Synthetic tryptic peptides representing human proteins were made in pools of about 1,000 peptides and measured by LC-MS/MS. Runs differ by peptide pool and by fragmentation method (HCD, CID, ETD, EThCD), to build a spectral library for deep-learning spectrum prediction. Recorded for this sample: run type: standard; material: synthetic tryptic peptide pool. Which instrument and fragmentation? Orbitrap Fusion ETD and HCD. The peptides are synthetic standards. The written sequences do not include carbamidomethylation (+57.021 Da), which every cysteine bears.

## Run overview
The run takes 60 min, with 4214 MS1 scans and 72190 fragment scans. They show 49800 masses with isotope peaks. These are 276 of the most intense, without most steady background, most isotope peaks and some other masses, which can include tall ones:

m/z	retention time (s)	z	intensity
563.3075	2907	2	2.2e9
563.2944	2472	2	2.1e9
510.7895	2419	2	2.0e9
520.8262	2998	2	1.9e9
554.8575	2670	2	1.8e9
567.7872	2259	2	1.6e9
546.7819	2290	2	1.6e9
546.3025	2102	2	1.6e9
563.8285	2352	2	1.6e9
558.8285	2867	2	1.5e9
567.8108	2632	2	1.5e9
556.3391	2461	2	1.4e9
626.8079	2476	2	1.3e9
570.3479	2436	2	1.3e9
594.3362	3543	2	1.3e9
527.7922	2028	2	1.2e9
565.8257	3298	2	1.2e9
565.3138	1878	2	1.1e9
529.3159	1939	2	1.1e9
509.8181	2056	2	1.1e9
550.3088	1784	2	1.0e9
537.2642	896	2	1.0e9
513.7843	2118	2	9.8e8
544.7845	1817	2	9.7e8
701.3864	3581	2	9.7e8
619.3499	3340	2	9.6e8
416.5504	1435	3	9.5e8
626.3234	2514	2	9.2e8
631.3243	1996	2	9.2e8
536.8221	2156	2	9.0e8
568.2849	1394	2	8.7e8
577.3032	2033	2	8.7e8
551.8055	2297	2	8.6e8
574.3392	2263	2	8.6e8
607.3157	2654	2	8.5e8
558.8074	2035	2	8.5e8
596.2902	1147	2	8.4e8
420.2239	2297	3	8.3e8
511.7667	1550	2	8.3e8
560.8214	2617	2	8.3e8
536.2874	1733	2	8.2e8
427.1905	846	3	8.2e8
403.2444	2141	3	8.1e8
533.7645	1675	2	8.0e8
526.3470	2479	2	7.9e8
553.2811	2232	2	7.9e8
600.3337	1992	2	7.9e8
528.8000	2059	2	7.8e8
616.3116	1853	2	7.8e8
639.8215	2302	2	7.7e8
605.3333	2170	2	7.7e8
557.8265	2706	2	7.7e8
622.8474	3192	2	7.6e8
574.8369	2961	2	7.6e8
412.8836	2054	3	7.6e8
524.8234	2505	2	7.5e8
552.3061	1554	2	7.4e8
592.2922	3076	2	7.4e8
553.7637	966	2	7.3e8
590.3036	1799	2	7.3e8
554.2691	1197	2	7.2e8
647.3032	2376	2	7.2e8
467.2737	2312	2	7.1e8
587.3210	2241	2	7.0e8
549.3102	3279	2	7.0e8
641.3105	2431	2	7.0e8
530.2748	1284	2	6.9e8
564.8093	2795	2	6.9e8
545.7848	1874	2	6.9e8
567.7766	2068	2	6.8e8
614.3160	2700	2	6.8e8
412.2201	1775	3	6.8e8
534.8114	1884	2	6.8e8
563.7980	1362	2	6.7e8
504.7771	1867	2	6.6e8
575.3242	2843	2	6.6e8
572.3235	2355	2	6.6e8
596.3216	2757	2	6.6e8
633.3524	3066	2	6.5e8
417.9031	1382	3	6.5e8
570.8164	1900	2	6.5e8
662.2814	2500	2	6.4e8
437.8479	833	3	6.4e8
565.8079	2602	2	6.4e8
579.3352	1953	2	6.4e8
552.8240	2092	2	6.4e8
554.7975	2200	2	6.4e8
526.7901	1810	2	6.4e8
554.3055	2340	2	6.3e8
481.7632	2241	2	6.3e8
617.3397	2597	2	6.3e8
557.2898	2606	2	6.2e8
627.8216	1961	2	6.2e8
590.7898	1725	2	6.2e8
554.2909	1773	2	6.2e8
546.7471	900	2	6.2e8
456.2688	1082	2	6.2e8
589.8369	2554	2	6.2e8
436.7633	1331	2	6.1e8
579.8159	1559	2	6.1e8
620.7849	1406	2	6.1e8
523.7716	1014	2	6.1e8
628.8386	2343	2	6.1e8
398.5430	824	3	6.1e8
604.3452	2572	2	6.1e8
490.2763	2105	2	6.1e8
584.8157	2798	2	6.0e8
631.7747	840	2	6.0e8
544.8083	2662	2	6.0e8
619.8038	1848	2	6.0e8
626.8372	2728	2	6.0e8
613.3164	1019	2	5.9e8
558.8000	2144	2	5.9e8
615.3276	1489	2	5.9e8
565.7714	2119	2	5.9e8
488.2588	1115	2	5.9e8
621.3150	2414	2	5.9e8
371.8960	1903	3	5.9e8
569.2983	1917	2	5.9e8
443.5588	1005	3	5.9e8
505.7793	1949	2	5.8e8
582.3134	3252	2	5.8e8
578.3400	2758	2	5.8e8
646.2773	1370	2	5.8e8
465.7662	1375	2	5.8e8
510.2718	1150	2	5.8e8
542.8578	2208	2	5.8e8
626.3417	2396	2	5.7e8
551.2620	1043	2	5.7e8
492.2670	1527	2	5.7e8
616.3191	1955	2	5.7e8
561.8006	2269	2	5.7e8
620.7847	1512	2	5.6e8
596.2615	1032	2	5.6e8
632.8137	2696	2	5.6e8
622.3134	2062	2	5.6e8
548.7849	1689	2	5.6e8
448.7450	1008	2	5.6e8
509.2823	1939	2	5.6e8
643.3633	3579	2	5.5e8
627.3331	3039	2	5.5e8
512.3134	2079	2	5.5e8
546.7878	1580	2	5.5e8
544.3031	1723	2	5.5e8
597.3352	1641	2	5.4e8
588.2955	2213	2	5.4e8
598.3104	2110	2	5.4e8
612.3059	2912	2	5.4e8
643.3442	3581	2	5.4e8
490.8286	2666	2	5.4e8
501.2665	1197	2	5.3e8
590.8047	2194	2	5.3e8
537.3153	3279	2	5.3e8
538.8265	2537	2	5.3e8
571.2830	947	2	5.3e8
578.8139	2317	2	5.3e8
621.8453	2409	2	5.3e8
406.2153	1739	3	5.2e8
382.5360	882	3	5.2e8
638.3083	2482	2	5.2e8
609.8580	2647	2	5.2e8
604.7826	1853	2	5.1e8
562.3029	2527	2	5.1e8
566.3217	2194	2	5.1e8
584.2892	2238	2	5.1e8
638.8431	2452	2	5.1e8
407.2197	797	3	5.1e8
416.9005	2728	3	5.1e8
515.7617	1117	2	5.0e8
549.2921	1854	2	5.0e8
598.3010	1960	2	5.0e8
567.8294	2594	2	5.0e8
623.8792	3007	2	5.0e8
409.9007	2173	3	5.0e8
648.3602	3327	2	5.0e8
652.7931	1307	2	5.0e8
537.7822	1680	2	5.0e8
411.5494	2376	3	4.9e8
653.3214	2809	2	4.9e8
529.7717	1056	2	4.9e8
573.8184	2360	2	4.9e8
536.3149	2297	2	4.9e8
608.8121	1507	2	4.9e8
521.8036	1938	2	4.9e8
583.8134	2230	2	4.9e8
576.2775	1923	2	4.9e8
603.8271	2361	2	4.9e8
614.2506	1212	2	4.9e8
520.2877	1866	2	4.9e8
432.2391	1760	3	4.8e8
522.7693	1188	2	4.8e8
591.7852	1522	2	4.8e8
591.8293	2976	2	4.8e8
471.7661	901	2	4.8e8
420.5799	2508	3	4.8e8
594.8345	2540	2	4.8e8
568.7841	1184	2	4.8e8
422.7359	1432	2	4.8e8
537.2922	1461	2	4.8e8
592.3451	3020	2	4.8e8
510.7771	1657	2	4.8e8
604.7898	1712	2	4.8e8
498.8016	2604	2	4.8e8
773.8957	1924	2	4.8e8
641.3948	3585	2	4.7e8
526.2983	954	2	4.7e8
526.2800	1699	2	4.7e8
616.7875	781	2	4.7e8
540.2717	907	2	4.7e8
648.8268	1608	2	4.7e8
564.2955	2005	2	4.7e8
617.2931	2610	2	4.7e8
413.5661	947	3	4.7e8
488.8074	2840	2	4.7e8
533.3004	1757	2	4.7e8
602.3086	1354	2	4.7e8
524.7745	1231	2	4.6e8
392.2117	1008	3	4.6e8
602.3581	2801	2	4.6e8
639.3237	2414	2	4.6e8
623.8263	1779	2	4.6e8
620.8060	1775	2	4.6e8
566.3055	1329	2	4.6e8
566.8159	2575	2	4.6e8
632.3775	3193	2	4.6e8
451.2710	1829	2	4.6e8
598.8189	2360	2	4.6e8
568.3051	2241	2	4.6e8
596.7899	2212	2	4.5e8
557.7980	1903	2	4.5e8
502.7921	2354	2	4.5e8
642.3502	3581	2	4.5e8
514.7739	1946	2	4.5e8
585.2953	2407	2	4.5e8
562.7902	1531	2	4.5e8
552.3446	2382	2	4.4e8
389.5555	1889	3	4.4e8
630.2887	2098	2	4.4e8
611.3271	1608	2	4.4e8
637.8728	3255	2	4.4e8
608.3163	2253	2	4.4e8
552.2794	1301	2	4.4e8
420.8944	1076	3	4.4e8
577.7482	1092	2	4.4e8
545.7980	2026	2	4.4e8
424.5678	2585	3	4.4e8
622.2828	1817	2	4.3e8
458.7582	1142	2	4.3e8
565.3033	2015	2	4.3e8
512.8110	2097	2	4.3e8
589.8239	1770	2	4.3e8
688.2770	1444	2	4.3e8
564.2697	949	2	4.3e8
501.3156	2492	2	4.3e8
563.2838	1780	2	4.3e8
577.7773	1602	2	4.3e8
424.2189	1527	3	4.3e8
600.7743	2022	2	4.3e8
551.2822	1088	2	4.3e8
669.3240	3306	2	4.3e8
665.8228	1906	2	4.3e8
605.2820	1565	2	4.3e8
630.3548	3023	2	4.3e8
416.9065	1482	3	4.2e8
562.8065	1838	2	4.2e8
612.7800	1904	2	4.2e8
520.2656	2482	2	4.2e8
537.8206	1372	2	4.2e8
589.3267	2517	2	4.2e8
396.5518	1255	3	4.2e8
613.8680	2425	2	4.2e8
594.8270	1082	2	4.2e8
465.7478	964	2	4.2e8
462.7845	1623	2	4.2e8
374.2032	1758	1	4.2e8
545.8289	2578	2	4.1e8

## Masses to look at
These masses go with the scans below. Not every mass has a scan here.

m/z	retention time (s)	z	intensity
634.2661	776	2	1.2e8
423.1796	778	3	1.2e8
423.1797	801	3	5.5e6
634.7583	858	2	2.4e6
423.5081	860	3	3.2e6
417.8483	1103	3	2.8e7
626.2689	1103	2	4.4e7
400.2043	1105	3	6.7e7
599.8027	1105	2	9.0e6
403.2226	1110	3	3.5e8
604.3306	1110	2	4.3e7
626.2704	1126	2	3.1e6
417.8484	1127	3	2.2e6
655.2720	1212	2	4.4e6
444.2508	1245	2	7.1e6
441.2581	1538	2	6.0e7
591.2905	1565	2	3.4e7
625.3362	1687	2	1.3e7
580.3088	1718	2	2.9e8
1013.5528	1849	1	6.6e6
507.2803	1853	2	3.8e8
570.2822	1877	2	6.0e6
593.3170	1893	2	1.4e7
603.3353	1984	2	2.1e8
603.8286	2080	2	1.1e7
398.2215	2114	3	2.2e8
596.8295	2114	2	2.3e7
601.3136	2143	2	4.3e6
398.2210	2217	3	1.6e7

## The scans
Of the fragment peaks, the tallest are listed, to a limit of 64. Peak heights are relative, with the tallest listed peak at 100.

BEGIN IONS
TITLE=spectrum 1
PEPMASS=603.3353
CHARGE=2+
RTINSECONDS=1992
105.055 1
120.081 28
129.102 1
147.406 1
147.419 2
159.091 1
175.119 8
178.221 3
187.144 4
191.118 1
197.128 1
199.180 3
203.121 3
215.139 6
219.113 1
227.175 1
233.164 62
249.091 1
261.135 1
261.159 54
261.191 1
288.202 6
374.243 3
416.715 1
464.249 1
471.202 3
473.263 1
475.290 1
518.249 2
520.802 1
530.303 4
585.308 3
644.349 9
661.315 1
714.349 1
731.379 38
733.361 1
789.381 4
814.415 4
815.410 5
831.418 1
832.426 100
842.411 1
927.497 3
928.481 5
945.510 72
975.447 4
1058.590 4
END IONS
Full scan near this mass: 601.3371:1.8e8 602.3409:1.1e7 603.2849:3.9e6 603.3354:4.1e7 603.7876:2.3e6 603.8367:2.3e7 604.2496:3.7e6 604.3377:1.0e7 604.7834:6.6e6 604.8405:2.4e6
Peptide call: FLITSNNQLR
Probability: 99%
Alternatives: none in contention
Marked peaks: y7 832.43, y8 945.51, a2 233.16, b2 261.16, y6 731.38, imm(F) 120.08, y5 644.35, y1 175.12, internal IT 215.14, y2 288.20, y8-17 928.48, y4 530.30, y9 1058.59, internal IT-28 187.14, y7-18 814.42, internal LI-28 199.18, b3 374.24, y8-18 927.50, internal LI 227.18, y7(2+) 416.72, y8(2+) 473.26, y6-17 714.35, internal IT-18 197.13, b4 475.29, y8-18(2+) 464.25

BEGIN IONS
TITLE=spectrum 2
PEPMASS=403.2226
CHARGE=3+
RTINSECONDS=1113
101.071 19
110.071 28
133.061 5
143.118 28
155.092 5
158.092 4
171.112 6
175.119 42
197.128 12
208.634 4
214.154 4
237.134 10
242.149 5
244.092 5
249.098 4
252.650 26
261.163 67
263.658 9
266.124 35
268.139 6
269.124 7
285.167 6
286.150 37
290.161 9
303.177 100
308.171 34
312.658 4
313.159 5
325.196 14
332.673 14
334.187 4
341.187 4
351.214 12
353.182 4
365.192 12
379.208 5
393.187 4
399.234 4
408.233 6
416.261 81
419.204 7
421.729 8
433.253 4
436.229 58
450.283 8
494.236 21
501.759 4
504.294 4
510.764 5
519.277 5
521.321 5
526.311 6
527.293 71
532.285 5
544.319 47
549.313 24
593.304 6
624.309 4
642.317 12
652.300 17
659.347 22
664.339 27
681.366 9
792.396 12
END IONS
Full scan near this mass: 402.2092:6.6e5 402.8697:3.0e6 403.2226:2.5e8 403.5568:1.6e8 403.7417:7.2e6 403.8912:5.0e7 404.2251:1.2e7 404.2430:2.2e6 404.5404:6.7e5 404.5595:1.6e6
Peptide call: AVHQIDQLQR
Probability: 99%
Alternatives: none in contention
Marked peaks: y2 303.18, y3 416.26, y4-17 527.29, b4 436.23, y4 544.32, y1 175.12, y2-17 286.15, internal HQ 266.12, b3 308.17, a2 143.12, imm(H) 110.07, b6 664.34, b5 549.31, y5 659.35, internal HQID 494.24, imm(Q) 101.07, b6(2+) 332.67, internal VHQ 365.19, y5-17 642.32, b7 792.40, internal VH 237.13, b3-18 290.16, b4-17 419.20, a4 408.23, y4-18 526.31, b2 171.11, y2-18 285.17, y8-17(2+) 510.76, internal DQ 244.09, internal HQI 379.21, b5-17 532.29, a5 521.32, y8(2+) 519.28, internal QI 242.15, y3-17 399.23, y1-17 158.09, internal QI-28 214.15, y3(2+) 208.63

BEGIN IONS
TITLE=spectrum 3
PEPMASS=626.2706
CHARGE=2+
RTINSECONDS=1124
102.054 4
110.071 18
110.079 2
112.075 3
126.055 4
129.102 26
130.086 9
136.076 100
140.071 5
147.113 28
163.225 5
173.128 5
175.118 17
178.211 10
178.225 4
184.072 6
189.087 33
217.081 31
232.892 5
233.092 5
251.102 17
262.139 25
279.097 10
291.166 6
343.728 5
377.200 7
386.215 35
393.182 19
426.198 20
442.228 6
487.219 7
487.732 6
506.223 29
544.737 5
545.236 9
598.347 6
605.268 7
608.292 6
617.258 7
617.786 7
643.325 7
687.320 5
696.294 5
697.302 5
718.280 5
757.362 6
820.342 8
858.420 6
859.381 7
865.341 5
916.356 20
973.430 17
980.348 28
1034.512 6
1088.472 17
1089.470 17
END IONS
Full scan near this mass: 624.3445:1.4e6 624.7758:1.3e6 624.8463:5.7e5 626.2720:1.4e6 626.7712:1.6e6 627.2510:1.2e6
Peptide call: YDDTNHIMDK
Probability: 99%
Alternatives: none in contention
Marked peaks: imm(Y) 136.08, internal DT-28 189.09, internal DT 217.08, y1 147.11, y1-18 129.10, y2 262.14, y3 393.18, imm(H) 110.07, y8 973.43, y9+i 1089.47, y9 1088.47, a2 251.10, b2 279.10, y1-17 130.09, b7 859.38, prec-18(2+) 617.26, y5 643.33, y8(2+) 487.22, y7 858.42, y6 757.36, y9(2+) 544.74

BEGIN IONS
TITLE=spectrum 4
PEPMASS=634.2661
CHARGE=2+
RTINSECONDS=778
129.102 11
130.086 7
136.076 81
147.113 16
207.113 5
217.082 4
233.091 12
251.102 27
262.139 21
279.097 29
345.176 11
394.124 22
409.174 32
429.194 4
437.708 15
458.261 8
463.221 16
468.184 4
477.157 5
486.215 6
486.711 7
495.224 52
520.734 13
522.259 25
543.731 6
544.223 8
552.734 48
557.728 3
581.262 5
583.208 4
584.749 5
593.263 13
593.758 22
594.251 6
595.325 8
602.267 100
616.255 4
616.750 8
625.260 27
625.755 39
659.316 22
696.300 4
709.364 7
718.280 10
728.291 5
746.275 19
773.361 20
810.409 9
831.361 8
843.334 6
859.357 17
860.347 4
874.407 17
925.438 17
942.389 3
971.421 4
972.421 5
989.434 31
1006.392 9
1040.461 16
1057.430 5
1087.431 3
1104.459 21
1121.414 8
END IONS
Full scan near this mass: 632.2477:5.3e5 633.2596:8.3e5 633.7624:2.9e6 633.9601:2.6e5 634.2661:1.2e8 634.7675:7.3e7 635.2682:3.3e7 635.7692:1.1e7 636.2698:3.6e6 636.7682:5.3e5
Relative to scan 3, the neutral mass is about 15.99 Da heavier. Recurring here: scan 3's b2, y1 and y2. Moved by the same mass: scan 3's y3 to 409.17, y5 to 659.32, y6 to 773.36, y7 to 874.41, y8 to 989.43.
Peptide call: YDDTNHIM[+15.9949]DK
Probability: 99%
Alternatives: none in contention
Marked peaks: prec-64(2+) 602.27, imm(Y) 136.08, y8(2+) 495.22, y9(2+) 552.73, prec-17(2+) 625.76, y3 409.17, y8 989.43, b2 279.10, a2 251.10, prec-18(2+) 625.26, y4 522.26, y5 659.32, b3 394.12, y9 1104.46, y2 262.14, y6 773.36, b6 746.28, y7 874.41, y8-64 925.44, b7 859.36, y9-64 1040.46, y1 147.11, y8-64(2+) 463.22, y7(2+) 437.71, y9-64(2+) 520.73, y3-64 345.18, y1-18 129.10, a6 718.28, b8 1006.39, y7-64 810.41, y4-64 458.26, y5-64 595.33, y9-17(2+) 544.22, a7 831.36, b9 1121.41, y6-64 709.36, y8-17(2+) 486.71, y1-17 130.09, y8-18(2+) 486.22, y9-18(2+) 543.73, b9-64 1057.43, y8-18+i 972.42, b4-18 477.16, y8-18 971.42, internal DT 217.08, internal DTNH 468.18, y7-17(2+) 429.19, b7+i 860.35, y9-17 1087.43, b8-64 942.39

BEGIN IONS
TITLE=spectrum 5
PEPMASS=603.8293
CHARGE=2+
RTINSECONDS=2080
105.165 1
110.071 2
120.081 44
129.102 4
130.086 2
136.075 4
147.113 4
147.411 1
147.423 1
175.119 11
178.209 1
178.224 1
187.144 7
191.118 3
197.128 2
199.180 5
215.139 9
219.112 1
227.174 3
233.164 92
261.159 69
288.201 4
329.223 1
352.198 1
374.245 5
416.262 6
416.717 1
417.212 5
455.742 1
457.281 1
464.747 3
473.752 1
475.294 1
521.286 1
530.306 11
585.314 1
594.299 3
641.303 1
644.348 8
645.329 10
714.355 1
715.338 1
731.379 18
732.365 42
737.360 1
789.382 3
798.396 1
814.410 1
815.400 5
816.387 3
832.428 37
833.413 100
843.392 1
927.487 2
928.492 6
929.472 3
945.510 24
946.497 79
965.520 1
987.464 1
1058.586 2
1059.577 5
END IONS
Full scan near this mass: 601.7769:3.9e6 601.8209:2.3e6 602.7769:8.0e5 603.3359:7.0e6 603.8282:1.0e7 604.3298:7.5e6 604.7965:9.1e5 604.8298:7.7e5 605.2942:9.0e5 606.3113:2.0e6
Compared with scan 1, this peptide measures about 0.99 Da heavier. Shared peaks include that scan's b2, b3, b4, y1, y2 and y4. Shifted by that mass, divided by the ion's charge: that scan's y5 to 645.33, y6 to 732.37, y7 to 833.41, y7(2+) to 417.21, y8 to 946.50.
Peptide call: FLITSN[+0.9840]NQLR
Probability: 80%
Alternatives: FLITSNN[+0.9840]QLR (10%)
Marked peaks (first sequence): y7 833.41, a2 233.16, y8 946.50, b2 261.16, imm(F) 120.08, y6 732.37, y1 175.12, y4 530.31, y5 645.33, internal IT 215.14, internal IT-28 187.14, y3 416.26, y8-18 928.49, y7-18 815.40, internal LI-28 199.18, y9 1059.58, b3 374.25, y7(2+) 417.21, y2 288.20, y8-17 929.47, y8-18(2+) 464.75, internal LI 227.17, y7-17 816.39, internal IT-18 197.13, y8(2+) 473.75, b4 475.29, y6-18 714.36, b4-18 457.28, y6-17 715.34, y9-18(2+) 521.29

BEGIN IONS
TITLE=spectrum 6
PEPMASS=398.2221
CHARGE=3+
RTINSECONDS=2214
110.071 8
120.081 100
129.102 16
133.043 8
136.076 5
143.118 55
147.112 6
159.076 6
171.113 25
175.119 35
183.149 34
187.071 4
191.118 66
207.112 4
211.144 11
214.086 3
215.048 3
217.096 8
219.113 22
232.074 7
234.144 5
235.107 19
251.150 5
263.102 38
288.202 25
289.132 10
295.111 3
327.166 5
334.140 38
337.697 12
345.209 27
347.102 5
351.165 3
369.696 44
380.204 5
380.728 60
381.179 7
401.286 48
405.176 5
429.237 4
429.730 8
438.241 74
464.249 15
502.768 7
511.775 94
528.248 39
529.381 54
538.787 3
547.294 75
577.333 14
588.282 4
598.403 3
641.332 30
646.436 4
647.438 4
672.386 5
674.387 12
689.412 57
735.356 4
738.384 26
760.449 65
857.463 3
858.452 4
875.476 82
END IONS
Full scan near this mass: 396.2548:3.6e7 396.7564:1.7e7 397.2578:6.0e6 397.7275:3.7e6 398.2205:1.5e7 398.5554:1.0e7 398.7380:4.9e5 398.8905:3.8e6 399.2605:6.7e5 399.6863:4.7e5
Peptide call: VAFDACKLLR
Probability: 99%
Alternatives: none in contention
Marked peaks: imm(F) 120.08, y8(2+) 511.78, y7 875.48, y9(2+) 547.29, y7(2+) 438.24, internal AF-28 191.12, y6 760.45, y6(2+) 380.73, y5 689.41, a2 143.12, y4 529.38, y3 401.29, internal FD 263.10, internal AFD 334.14, y1 175.12, y5(2+) 345.21, y2 288.20, b2 171.11, internal AF 219.11, internal FD-28 235.11, internal CK 289.13, y7-17(2+) 429.73, imm(C(cam)) 133.04, internal AC 232.07, y8-18(2+) 502.77, internal DA-28 159.08, y5-17 672.39, internal AFDA 405.18, internal DAC 347.10, internal DA 187.07, y7-18(2+) 429.24, y7-17 858.45, y7-18 857.46

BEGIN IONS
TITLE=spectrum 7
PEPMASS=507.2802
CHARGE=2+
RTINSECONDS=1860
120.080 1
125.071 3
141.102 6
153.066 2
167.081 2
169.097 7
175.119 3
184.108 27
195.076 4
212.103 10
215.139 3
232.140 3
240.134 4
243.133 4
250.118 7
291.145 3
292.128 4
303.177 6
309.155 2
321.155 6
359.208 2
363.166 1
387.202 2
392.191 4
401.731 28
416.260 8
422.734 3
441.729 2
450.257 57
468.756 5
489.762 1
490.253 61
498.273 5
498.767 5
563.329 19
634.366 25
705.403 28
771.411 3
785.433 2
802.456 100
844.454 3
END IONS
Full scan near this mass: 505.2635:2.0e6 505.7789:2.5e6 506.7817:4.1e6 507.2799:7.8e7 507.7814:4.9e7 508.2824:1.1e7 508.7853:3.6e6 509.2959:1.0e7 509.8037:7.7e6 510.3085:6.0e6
Peptide call: NPPAAFLAGR
Probability: 99%
Alternatives: none in contention
Marked peaks: y8 802.46, y9(2+) 450.26, y8(2+) 401.73, y7 705.40, a2 184.11, y6 634.37, y5 563.33, b2 212.10, y4 416.26, internal PA 169.10, y3 303.18, internal PA-28 141.10, prec-17(2+) 498.77, prec-18(2+) 498.27, internal PAA 240.13, b3-17 292.13, b2-17 195.08, b3-18 291.15, y1 175.12, y2 232.14, b3 309.16, y8-17 785.43, internal PAAF 387.20, b4-17 363.17, imm(F) 120.08

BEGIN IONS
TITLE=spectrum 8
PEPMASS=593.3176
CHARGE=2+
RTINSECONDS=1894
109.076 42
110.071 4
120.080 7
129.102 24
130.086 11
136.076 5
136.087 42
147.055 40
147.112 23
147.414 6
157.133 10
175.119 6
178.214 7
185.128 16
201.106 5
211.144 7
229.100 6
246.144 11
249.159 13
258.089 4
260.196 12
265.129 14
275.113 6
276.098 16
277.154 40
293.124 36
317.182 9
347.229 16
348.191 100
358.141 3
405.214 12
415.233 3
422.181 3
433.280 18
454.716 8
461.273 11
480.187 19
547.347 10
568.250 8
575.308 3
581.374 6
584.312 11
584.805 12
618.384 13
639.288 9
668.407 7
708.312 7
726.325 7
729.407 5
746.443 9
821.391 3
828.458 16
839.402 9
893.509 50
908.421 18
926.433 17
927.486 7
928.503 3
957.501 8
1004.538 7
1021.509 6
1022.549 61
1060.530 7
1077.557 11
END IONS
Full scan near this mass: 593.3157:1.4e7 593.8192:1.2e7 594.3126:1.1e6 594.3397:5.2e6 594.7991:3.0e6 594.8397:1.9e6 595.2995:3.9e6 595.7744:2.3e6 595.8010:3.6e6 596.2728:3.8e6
Peptide call: [+26.0157]-HEFQASLSLK
Probability: 50%
Alternatives: another sequence or form (50%)
Marked peaks: y9 1022.55, y8 893.51, a1 136.09, b2 293.12, y1-18 129.10, y1 147.11, b8-18 908.42, b8 926.43, y3 347.23, a2 265.13, y6 618.38, prec-17(2+) 584.81, y2 260.20, y1-17 130.09, prec-18(2+) 584.31, y5 547.35, b7 839.40, b5 639.29, y7 746.44, b4 568.25, b8-18(2+) 454.72, imm(F) 120.08, y9-18 1004.54, b6 726.33, b6-18 708.31, b2-18 275.11, b9-18 1021.51, y7-17 729.41, imm(H) 110.07, b7-18 821.39, b3-18 422.18

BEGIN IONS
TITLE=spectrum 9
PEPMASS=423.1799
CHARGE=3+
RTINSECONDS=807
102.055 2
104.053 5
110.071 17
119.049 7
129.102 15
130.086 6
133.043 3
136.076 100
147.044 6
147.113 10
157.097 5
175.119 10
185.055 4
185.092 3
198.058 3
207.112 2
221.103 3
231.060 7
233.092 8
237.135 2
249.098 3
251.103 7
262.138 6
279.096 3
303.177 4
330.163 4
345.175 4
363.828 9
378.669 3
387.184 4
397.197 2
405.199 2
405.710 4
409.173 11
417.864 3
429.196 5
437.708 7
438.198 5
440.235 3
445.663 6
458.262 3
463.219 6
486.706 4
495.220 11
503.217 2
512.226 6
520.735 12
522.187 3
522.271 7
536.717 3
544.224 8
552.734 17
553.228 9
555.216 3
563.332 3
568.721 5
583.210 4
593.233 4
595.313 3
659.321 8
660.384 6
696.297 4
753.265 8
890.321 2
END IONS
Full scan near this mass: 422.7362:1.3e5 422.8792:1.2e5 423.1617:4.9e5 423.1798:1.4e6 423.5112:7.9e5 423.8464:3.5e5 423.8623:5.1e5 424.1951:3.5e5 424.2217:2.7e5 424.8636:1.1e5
Same neutral mass as scan 4, at another charge and at about the same time. Recurring here: scan 4's b2, y1, y2, y3, y5, y7(2+), y8(2+) and y9(2+).
Peptide call: YDDTNHIM[+15.9949]DK
Probability: 99%
Alternatives: none in contention
Marked peaks: imm(Y) 136.08, y9(2+) 552.73, imm(H) 110.07, y1-18 129.10, y9-64(2+) 520.74, y8(2+) 495.22, y3 409.17, y1 147.11, y9(2+)+i 553.23, y9-17(2+) 544.22, y5 659.32, a2 251.10, y7(2+) 437.71, internal DD 231.06, y1-17 130.09, y8-64(2+) 463.22, y2 262.14, internal NHIM[+15.9949] 512.23, imm(M) 104.05, y7-17(2+) 429.20, y8-17(2+) 486.71, y5(2+) 330.16, y6(2+) 387.18, y3-64 345.18, y7-64(2+) 405.71, y4-64 458.26, b2 279.10, y6-17(2+) 378.67, y5-64 595.31

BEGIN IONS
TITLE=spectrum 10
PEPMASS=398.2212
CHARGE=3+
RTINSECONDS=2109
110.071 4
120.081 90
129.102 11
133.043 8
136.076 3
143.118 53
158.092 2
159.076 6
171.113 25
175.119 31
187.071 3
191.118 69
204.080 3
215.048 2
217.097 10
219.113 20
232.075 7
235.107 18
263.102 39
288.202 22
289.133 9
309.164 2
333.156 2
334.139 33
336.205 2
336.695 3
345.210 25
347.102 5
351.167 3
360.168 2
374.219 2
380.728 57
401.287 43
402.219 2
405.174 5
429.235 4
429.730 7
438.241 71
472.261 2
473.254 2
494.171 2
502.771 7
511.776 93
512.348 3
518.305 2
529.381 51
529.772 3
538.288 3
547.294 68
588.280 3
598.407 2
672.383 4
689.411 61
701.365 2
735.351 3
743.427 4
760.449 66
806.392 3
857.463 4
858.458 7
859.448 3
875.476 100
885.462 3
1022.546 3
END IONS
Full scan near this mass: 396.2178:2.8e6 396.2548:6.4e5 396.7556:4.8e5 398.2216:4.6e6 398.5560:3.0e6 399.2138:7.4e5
The same precursor as scan 6, but 2 min earlier. The peaks in common include scan 6's y5, y5(2+), y6, y6(2+), y7, y7(2+), y8(2+) and y9(2+).
Peptide call: VAFDACKLLR
Probability: 99%
Alternatives: none in contention
Marked peaks: y7 875.48, y8(2+) 511.78, imm(F) 120.08, y7(2+) 438.24, internal AF-28 191.12, y9(2+) 547.29, y6 760.45, y5 689.41, y6(2+) 380.73, a2 143.12, y4 529.38, y3 401.29, internal FD 263.10, internal AFD 334.14, y1 175.12, b2 171.11, y5(2+) 345.21, y2 288.20, internal AF 219.11, internal FD-28 235.11, internal CK 289.13, imm(C(cam)) 133.04, internal AC 232.08, y7-17(2+) 429.73, y8-18(2+) 502.77, internal DA-28 159.08, internal AFDA 405.17, internal DAC 347.10, y5-17 672.38, y7-18 857.46, y6-17 743.43, y7-18(2+) 429.24, y9-18(2+) 538.29, internal AC-28 204.08, internal DA 187.07, y5-17(2+) 336.70, y8 1022.55, internal FDAC 494.17, y1-17 158.09, internal ACKL 473.25, internal ACK 360.17, internal CKL 402.22

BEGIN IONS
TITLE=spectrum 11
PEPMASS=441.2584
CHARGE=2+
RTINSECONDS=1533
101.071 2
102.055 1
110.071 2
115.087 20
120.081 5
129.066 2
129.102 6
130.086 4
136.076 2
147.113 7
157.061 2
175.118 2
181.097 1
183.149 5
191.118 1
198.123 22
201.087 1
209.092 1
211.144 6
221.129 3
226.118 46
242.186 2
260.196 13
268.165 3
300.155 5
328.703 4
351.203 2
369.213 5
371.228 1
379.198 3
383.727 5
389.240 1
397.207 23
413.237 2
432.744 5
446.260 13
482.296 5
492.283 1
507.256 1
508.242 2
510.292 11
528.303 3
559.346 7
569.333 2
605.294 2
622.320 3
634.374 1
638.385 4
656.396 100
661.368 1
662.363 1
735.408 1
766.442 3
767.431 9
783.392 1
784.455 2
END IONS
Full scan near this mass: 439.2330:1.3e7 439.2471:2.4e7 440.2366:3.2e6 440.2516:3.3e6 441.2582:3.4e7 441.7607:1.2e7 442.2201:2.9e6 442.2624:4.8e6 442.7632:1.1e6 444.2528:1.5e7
Peptide call: PQPLGELK
Probability: 99%
Alternatives: none in contention
Marked peaks: y6 656.40, b2 226.12, internal PLGE 397.21, a2 198.12, y4 446.26, y2 260.20, internal PLGEL 510.29, y7-17 767.43, y1 147.11, y5 559.35, y1-18 129.10, internal PL 211.14, internal PL-28 183.15, internal LGE 300.16, prec-17(2+) 432.74, y7-18(2+) 383.73, y6-18 638.39, y1-17 130.09, y6(2+) 328.70, internal PLG 268.17, b6 622.32, y7-18 766.44, y7 784.46, b6-17 605.29, y2-18 242.19, imm(Q) 101.07, internal LGEL 413.24, y3 389.24, b2-17 209.09, imm(E) 102.06, y3-18 371.23, b7 735.41

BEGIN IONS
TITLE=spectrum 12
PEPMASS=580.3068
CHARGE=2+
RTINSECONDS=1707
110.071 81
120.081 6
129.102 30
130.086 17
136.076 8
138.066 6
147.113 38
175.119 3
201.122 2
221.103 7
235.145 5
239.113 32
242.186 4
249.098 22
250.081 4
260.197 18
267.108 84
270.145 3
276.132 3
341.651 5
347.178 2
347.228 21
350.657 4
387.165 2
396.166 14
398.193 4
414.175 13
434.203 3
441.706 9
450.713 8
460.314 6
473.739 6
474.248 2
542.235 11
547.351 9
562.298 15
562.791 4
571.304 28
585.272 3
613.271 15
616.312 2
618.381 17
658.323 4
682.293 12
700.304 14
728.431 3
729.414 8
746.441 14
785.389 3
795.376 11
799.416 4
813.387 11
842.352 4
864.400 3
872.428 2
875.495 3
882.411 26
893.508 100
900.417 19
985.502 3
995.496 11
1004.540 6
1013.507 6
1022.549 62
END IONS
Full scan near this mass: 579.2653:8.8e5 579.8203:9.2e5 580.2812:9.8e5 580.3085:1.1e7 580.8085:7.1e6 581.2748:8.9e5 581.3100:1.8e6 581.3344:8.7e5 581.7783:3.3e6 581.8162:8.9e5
Peptide call: HEFQASLSLK
Probability: 99%
Alternatives: none in contention
Marked peaks: y8 893.51, b2 267.11, imm(H) 110.07, y9 1022.55, y1 147.11, a2 239.11, y1-18 129.10, prec-18(2+) 571.30, b8-18 882.41, b2-18 249.10, y3 347.23, b8 900.42, y2 260.20, y6 618.38, y1-17 130.09, b5 613.27, b6 700.30, b3-18 396.17, y7 746.44, b3 414.18, b6-18 682.29, b7 813.39, b7-18 795.38, b4 542.24, b9-18 995.50, b8-18(2+) 441.71, b8(2+) 450.71, y7-17 729.41, imm(F) 120.08, y4 460.31, y9-18 1004.54, b9 1013.51, b6-18(2+) 341.65, b6(2+) 350.66, b7-18(2+) 398.19, y2-18 242.19, internal FQAS 434.20, y8-18 875.50, a7 785.39, a9 985.50, internal FQ 276.13, a5 585.27, y7-18 728.43, a8 872.43, internal SL 201.12

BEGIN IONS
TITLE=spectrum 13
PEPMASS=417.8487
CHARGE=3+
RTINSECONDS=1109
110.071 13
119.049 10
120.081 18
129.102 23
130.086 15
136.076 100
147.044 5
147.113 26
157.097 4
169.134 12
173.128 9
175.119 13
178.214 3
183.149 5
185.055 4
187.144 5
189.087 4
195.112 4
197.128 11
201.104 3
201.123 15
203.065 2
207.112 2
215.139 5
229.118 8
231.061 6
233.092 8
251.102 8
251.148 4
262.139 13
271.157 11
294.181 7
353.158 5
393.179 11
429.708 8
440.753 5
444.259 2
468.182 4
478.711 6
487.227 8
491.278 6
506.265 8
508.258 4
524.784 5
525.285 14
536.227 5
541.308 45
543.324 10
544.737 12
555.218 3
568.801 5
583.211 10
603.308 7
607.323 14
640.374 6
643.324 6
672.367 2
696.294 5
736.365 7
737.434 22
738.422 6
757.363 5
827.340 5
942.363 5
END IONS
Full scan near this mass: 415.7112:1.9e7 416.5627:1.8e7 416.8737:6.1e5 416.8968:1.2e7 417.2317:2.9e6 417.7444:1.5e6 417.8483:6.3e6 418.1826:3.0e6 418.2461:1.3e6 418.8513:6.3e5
The same neutral mass as scan 3, at another charge and at about the same time. Recurring here: that scan's y1, y2, y3, y5, y6, y8(2+) and y9(2+).
Peptide call: YDDTNHIMDK
Probability: 99%
Alternatives: none in contention
Marked peaks: imm(Y) 136.08, y1 147.11, y1-18 129.10, y1-17 130.09, y2 262.14, imm(H) 110.07, y9(2+) 544.74, y3 393.18, a2 251.10, y4 506.27, y8(2+) 487.23, y7(2+) 429.71, y5 643.32, y8-17(2+) 478.71, y6 757.36, y9-17(2+) 536.23, internal TNH 353.16, internal DTNH 468.18

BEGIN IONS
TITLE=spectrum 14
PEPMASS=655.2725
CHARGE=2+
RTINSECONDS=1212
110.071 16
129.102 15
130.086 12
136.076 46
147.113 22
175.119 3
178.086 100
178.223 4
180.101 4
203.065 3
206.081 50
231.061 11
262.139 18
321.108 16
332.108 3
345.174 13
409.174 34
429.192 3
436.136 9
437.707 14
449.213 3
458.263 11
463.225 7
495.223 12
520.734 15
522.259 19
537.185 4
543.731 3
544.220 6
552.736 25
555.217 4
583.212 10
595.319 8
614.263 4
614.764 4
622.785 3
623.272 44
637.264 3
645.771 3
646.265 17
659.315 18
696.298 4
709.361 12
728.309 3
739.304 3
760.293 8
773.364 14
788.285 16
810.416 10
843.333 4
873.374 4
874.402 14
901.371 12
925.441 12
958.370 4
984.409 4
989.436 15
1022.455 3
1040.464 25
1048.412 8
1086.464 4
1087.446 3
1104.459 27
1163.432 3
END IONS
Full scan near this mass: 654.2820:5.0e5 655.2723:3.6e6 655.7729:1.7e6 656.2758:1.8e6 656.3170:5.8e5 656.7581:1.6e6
Compared with scan 9, this peptide measures about 42.01 Da heavier. The peaks in common include that scan's y1, y2, y3, y5, y7(2+), y8(2+) and y9(2+). Moved by the same mass: scan 9's b2 to 321.11.
Peptide call: [+42.0106]-YDDTNHIM[+15.9949]DK
Probability: 80%
Alternatives: another sequence or form (20%)
Marked peaks: a1 178.09, b1 206.08, imm(Y) 136.08, prec-64(2+) 623.27, y3 409.17, y9 1104.46, y9(2+) 552.74, y9-64 1040.46, y1 147.11, y4 522.26, y2 262.14, y5 659.32, prec-18(2+) 646.27, b6 788.29, imm(H) 110.07, b2 321.11, y9-64(2+) 520.73, y8 989.44, y1-18 129.10, y7(2+) 437.71, y6 773.36, y7 874.40, y3-64 345.17, y6-64 709.36, y8-64 925.44, y8(2+) 495.22, b7 901.37, y1-17 130.09, internal DD 231.06, y4-64 458.26, y7-64 810.42, b3 436.14, b8 1048.41, y5-64 595.32, a6 760.29, y8-64(2+) 463.23, y9-17(2+) 544.22, y9-18 1086.46, b4 537.19, a7 873.37, b8-64 984.41, y9-17 1087.45, internal DD-28 203.07, b9 1163.43, y9-18(2+) 543.73, internal DDT 332.11, y7-17(2+) 429.19

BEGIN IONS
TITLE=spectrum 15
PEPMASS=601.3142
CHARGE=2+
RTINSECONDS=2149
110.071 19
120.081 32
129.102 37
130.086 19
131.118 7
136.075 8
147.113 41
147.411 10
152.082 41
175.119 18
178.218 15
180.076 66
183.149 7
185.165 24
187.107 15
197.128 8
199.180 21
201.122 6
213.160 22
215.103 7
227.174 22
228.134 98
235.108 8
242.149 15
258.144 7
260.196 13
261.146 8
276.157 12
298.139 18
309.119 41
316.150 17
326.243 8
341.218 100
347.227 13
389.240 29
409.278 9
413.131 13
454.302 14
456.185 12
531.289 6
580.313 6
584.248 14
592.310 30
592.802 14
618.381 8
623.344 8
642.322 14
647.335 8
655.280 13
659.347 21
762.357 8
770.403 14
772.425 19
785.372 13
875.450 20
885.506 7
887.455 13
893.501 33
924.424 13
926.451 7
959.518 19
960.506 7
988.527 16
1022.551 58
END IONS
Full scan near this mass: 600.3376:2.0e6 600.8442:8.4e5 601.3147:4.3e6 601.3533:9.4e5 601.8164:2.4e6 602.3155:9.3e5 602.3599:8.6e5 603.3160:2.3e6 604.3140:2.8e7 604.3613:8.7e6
Compared with scan 12, this peptide measures about 42.01 Da heavier. Shared peaks include scan 12's y1, y2, y3, y6, y8 and y9. Moved by the same mass: scan 12's b2 to 309.12, b3 to 456.19, b4 to 584.25, b5 to 655.28.
Peptide call: [+42.0106]-HEFQASLSLK
Probability: 85%
Alternatives: another sequence or form (15%)
Marked peaks: b1 180.08, y9 1022.55, y1 147.11, a1 152.08, b2 309.12, y1-18 129.10, y8 893.50, imm(F) 120.08, prec-18(2+) 592.31, imm(H) 110.07, y1-17 130.09, prec-17(2+) 592.80, b4 584.25, b8-18 924.42, y3 347.23, b5 655.28, y2 260.20, b3 456.19, y6 618.38

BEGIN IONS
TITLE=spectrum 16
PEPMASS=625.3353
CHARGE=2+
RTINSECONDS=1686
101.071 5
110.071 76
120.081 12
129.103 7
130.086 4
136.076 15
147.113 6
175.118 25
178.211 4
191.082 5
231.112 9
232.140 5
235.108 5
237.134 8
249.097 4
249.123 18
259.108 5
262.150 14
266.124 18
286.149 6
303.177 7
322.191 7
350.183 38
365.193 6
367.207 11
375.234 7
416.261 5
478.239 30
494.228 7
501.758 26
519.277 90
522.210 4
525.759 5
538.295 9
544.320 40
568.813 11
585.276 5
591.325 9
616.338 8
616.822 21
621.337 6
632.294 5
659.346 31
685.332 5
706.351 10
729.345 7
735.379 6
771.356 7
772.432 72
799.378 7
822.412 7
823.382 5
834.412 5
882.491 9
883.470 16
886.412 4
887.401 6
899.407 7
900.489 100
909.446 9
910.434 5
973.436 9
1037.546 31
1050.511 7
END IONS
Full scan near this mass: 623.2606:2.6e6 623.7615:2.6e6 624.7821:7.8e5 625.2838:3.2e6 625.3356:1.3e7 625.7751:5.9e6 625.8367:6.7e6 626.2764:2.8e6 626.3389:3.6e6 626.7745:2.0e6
Relative to scan 2, the neutral mass is about 42.01 Da heavier. The peaks in common include that scan's y1, y2, y3, y4, y5 and y8(2+). Shifted by that mass: scan 2's b3 to 350.18, b4 to 478.24, b5 to 591.33, b6 to 706.35, b7 to 834.41.
Peptide call: [+42.0106]-AVHQIDQLQR
Probability: 90%
Alternatives: none in contention
Marked peaks: y7 900.49, y8(2+) 519.28, imm(H) 110.07, y6 772.43, y4 544.32, b3 350.18, y5 659.35, y8 1037.55, b4 478.24, y1 175.12, prec-17(2+) 616.82, internal HQ 266.12, y7-17 883.47, y9(2+) 568.81, b6 706.35, b5 591.33, internal VH 237.13, a3 322.19, internal HQID 494.23, y2 303.18, internal VHQ 365.19, y2-17 286.15, y3 416.26, b7 834.41, imm(Q) 101.07

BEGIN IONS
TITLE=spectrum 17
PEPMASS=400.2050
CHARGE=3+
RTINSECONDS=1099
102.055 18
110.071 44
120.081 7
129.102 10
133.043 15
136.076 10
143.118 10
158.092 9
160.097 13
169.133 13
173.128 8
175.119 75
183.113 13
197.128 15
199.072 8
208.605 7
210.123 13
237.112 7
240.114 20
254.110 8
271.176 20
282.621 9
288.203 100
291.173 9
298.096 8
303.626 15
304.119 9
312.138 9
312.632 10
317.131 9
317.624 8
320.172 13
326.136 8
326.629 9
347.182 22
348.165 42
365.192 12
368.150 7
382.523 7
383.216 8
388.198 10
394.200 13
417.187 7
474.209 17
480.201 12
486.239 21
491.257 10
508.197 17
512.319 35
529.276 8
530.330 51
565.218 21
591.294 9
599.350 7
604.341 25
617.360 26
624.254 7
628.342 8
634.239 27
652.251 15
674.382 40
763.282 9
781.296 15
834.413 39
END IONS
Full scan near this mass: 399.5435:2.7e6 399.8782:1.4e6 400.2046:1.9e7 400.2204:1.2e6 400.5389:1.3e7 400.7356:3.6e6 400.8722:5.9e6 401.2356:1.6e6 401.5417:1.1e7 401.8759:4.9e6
Peptide call: QVHCGSEILR
Probability: 99%
Alternatives: none in contention
Marked peaks: y2 288.20, y1 175.12, y4 530.33, imm(H) 110.07, b3-17 348.17, y6 674.38, y7 834.41, y4-18 512.32, y5 617.36, b3-18 347.18, y8(2+) 486.24, b5-17 565.22, y2-17 271.18, imm(E) 102.06, b4-17 508.20, imm(C(cam)) 133.04, b6-17 652.25, b7-17 781.30, prec-18(3+) 394.20, b2-18 210.12, b3 365.19, b6-17(2+) 326.63, b5-18(2+) 282.62, y1-17 158.09, internal HC 298.10, b4-18(2+) 254.11, b6-18(2+) 326.14, y5-18 599.35

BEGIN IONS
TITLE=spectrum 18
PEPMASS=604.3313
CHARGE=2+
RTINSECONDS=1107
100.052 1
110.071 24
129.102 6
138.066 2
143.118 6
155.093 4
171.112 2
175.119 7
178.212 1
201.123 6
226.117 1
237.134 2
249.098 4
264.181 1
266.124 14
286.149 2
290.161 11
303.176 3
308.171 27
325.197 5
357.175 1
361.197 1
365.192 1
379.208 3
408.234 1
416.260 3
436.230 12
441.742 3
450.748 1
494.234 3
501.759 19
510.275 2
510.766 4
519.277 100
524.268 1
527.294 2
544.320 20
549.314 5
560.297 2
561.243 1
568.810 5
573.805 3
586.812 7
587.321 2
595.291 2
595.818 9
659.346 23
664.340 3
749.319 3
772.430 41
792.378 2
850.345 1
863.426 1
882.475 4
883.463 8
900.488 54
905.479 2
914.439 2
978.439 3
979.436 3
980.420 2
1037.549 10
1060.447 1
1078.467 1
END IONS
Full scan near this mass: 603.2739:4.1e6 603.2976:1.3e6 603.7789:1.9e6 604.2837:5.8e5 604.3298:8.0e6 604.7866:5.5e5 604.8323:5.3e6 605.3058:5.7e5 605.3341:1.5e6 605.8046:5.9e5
The same neutral mass as scan 2, in a different charge state and at about the same time. Shared peaks include scan 2's b5, b6, y1, y2, y3, y4, y5 and y8(2+).
Peptide call: AVHQIDQLQR
Probability: 99%
Alternatives: none in contention
Marked peaks: y8(2+) 519.28, y7 900.49, y6 772.43, b3 308.17, imm(H) 110.07, y5 659.35, y4 544.32, internal HQ 266.12, b4 436.23, b3-18 290.16, y8 1037.55, prec-17(2+) 595.82, y7-17 883.46, y1 175.12, a2 143.12, y9(2+) 568.81, b5 549.31, y7-18 882.48, y8-17(2+) 510.77, y2 303.18, internal HQID 494.23, b6 664.34, internal HQI 379.21, y3 416.26, y7-18(2+) 441.74, y8-18(2+) 510.28, internal VH 237.13, y2-17 286.15, b2 171.11, y9-17(2+) 560.30, y4-17 527.29, b8 905.48, internal QID 357.18, y7(2+) 450.75, internal VHQ 365.19, a4 408.23

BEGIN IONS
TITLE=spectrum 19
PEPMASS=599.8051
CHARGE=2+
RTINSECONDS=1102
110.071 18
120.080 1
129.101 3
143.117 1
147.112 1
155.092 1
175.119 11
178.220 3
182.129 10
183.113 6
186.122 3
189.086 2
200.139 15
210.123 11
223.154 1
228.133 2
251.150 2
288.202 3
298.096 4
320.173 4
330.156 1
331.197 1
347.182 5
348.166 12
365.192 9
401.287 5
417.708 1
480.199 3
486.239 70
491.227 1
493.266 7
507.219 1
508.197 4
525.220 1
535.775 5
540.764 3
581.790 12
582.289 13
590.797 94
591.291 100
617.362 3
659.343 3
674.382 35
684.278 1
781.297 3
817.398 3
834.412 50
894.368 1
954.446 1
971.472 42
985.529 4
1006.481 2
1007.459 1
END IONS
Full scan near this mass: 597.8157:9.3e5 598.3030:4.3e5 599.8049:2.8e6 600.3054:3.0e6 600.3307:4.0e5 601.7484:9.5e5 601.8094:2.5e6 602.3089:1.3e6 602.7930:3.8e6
The same neutral mass as scan 17, at another charge and at about the same time. The peaks in common include that scan's b3, y1, y2, y5, y6, y7 and y8(2+).
Peptide call: QVHCGSEILR
Probability: 99%
Alternatives: none in contention
Marked peaks: prec-17(2+) 591.29, prec-18(2+) 590.80, y8(2+) 486.24, y7 834.41, y8 971.47, y6 674.38, imm(H) 110.07, a2 200.14, b3-17 348.17, b2-18 210.12, y1 175.12, b3 365.19, y3 401.29, y9(2+) 535.78, b3-18 347.18, internal HC 298.10, b4-17 508.20, y5 617.36, y2 288.20, b7-17 781.30, b2 228.13, b9-18 1006.48, b4-18 507.22, b9-17 1007.46, b8-17 894.37, y7(2+) 417.71, b4 525.22, y8-17 954.45

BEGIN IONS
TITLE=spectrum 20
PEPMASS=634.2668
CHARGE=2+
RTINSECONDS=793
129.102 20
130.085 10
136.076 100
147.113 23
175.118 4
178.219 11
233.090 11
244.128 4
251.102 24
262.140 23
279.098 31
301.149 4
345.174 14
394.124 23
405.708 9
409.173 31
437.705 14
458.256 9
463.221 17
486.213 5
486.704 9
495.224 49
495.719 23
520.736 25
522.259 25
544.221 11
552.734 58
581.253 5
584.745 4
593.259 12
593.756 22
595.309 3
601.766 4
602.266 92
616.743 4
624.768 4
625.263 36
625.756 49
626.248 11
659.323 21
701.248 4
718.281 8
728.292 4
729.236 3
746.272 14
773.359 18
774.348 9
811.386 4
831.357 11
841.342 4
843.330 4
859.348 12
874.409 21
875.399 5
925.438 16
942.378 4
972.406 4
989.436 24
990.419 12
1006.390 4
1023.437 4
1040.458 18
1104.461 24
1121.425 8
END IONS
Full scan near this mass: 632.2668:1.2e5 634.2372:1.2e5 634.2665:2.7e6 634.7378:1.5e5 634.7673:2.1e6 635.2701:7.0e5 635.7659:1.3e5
Same neutral mass as scan 9, at another charge and at about the same time. Shared peaks include that scan's b2, y1, y2, y3, y5, y7(2+), y8(2+) and y9(2+).
Peptide call: YDDTNHIM[+15.9949]DK
Probability: 99%
Alternatives: none in contention
Marked peaks: imm(Y) 136.08, prec-64(2+) 602.27, y9(2+) 552.73, prec-17(2+) 625.76, y8(2+) 495.22, prec-18(2+) 625.26, b2 279.10, y3 409.17, y4 522.26, y9-64(2+) 520.74, y8 989.44, y9 1104.46, a2 251.10, b3 394.12, y2 262.14, y1 147.11, y8(2+)+i 495.72, y5 659.32, y7 874.41, y1-18 129.10, y6 773.36, y9-64 1040.46, y8-64(2+) 463.22, y8-64 925.44, b6 746.27, y7(2+) 437.71, y3-64 345.17, b7 859.35, prec-17(2+)+i 626.25, a7 831.36, y9-17(2+) 544.22, y1-17 130.09, y8-17(2+) 486.70, y7-64(2+) 405.71, y4-64 458.26, b9 1121.43, a6 718.28, y7+i 875.40, y8-18(2+) 486.21, y2-18 244.13, y8-17 972.41, b7-18 841.34, b8 1006.39

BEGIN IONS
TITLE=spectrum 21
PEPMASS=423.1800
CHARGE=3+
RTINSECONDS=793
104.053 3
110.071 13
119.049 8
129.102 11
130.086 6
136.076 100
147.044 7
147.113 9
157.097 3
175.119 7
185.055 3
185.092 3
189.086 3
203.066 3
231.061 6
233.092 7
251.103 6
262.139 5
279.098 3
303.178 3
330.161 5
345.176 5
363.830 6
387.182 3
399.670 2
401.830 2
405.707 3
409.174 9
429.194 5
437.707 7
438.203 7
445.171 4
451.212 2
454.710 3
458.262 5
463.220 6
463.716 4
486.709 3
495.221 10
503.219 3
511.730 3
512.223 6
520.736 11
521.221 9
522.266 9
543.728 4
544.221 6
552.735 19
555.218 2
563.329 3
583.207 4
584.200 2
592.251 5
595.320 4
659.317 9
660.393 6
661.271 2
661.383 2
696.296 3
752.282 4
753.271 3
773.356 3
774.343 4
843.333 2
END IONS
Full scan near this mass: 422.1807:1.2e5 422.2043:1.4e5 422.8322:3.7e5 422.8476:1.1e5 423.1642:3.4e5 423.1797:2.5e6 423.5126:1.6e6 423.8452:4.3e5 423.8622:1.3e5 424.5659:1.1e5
Same precursor as scan 9 and at about the same time. Shared peaks include scan 9's y2, y3, y5, y5(2+), y6(2+), y7(2+), y8(2+) and y9(2+).
Peptide call: YDDTNHIM[+15.9949]DK
Probability: 99%
Alternatives: none in contention
Marked peaks: imm(Y) 136.08, y9(2+) 552.74, imm(H) 110.07, y9-64(2+) 520.74, y1-18 129.10, y8(2+) 495.22, y1 147.11, y3 409.17, y5 659.32, y7(2+)+i 438.20, y7(2+) 437.71, internal DD 231.06, a2 251.10, y8-64(2+) 463.22, internal NHIM[+15.9949] 512.22, y1-17 130.09, y9-17(2+) 544.22, y2 262.14, y3-64 345.18, y7-17(2+) 429.19, y4-64 458.26, y5(2+) 330.16, y9-18(2+) 543.73, y5-64 595.32, y8-64(2+)+i 463.72, y8-17(2+) 486.71, imm(M) 104.05, y6(2+) 387.18, internal DD-28 203.07, y7-64(2+) 405.71, b2 279.10, y6 773.36

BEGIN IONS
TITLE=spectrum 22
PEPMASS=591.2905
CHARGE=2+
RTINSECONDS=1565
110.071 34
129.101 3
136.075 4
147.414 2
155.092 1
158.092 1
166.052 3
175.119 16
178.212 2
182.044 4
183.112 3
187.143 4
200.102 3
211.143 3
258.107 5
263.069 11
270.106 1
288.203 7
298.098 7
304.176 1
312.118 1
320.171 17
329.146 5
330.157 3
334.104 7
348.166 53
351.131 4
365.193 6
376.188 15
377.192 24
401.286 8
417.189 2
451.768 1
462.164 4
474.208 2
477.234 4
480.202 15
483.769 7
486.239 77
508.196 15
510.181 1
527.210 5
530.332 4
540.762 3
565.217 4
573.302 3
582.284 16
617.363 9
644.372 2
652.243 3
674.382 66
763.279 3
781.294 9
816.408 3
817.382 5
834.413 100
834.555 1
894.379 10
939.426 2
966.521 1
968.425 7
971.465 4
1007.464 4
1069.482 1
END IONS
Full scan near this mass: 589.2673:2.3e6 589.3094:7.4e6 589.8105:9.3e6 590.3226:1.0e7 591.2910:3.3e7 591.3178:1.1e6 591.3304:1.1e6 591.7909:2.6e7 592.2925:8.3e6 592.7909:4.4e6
Compared with scan 17, the neutral mass is about 17.03 Da lighter. The peaks in common include scan 17's y1, y2, y4, y5, y6, y7 and y8(2+). Shifted by that mass: that scan's b3 to 348.17.
Peptide call: [-17.0265]-QVHCGSEILR
Probability: 99%
Alternatives: none in contention
Marked peaks: y7 834.41, y8(2+) 486.24, y6 674.38, b3 348.17, imm(H) 110.07, a3 320.17, y1 175.12, prec-18(2+) 582.28, b4 508.20, a4 480.20, b8 894.38, y5 617.36, b7 781.29, y3 401.29, y2 288.20, internal HC 298.10, y7-17 817.38, y4 530.33, b5 565.22, y8 971.47, b9 1007.46, y8-18(2+) 477.23, a2 183.11, b7-18 763.28, b3-18 330.16, b6 652.24, y7-18 816.41, y1-17 158.09, internal HC-28 270.11

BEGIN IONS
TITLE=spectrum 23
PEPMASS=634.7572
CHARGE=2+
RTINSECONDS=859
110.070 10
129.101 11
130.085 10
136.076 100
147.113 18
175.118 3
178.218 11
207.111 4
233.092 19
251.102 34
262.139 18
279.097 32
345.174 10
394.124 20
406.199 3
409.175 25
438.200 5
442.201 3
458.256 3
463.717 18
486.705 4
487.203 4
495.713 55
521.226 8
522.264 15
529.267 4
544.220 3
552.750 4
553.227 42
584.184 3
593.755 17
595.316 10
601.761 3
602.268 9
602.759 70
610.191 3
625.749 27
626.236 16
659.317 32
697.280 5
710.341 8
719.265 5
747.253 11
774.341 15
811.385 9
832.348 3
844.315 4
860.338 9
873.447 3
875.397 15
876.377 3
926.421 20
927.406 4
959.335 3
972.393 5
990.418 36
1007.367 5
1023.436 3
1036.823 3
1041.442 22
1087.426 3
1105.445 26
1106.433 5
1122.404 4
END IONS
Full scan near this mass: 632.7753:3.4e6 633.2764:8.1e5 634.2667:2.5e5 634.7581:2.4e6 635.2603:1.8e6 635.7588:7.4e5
Compared with scan 20, this peptide measures about 0.98 Da heavier. Recurring here: that scan's b2, b3, y1, y2, y3 and y5. Shifted by that mass: scan 20's b6 to 747.25, b7 to 860.34, b8 to 1007.37, b9 to 1122.40, y6 to 774.34.
Peptide call: YDDTN[+0.9840]HIM[+15.9949]DK
Probability: 99%
Alternatives: none in contention
Marked peaks: imm(Y) 136.08, prec-64(2+) 602.76, y8(2+) 495.71, y9(2+) 553.23, y8 990.42, a2 251.10, b2 279.10, y5 659.32, prec-18(2+) 625.75, y9 1105.45, y3 409.18, y9-64 1041.44, b3 394.12, y8-64 926.42, y8-64(2+) 463.72, y1 147.11, y2 262.14, y7 875.40, y6 774.34, y1-18 129.10, b6 747.25, y5-64 595.32, y3-64 345.17, imm(H) 110.07, y1-17 130.09, b7 860.34, y7-64 811.39, y9-64(2+) 521.23, y6-64 710.34, y7(2+) 438.20, y9+i 1106.43, a6 719.27, b8 1007.37, b9 1122.40, y8-17(2+) 487.20, y8-18(2+) 486.71, y4-64 458.26, a7 832.35, y9-18(2+) 544.22, y9-18 1087.43, y7-64(2+) 406.20

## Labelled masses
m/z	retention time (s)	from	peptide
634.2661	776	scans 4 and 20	YDDTNHIM[+15.9949]DK
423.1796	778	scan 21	YDDTNHIM[+15.9949]DK
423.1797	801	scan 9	YDDTNHIM[+15.9949]DK
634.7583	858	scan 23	YDDTN[+0.9840]HIM[+15.9949]DK
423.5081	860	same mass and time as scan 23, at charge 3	YDDTN[+0.9840]HIM[+15.9949]DK
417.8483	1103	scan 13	YDDTNHIMDK
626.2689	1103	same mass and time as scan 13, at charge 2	YDDTNHIMDK
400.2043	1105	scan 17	QVHCGSEILR
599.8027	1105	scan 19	QVHCGSEILR
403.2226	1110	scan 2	AVHQIDQLQR
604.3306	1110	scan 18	AVHQIDQLQR
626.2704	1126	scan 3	YDDTNHIMDK
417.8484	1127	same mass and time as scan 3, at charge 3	YDDTNHIMDK
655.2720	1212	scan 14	[+42.0106]-YDDTNHIM[+15.9949]DK (uncertain)
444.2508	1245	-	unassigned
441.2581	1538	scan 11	PQPLGELK
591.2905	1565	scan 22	[-17.0265]-QVHCGSEILR
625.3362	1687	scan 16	[+42.0106]-AVHQIDQLQR
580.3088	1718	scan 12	HEFQASLSLK
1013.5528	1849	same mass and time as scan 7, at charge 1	NPPAAFLAGR
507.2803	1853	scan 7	NPPAAFLAGR
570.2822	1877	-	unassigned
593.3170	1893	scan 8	[+26.0157]-HEFQASLSLK (only a guess)
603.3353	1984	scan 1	FLITSNNQLR
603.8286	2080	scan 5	FLITSN[+0.9840]NQLR (site uncertain)
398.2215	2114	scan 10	VAFDACKLLR
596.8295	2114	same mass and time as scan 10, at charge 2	VAFDACKLLR
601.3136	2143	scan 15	[+42.0106]-HEFQASLSLK
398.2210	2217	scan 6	VAFDACKLLR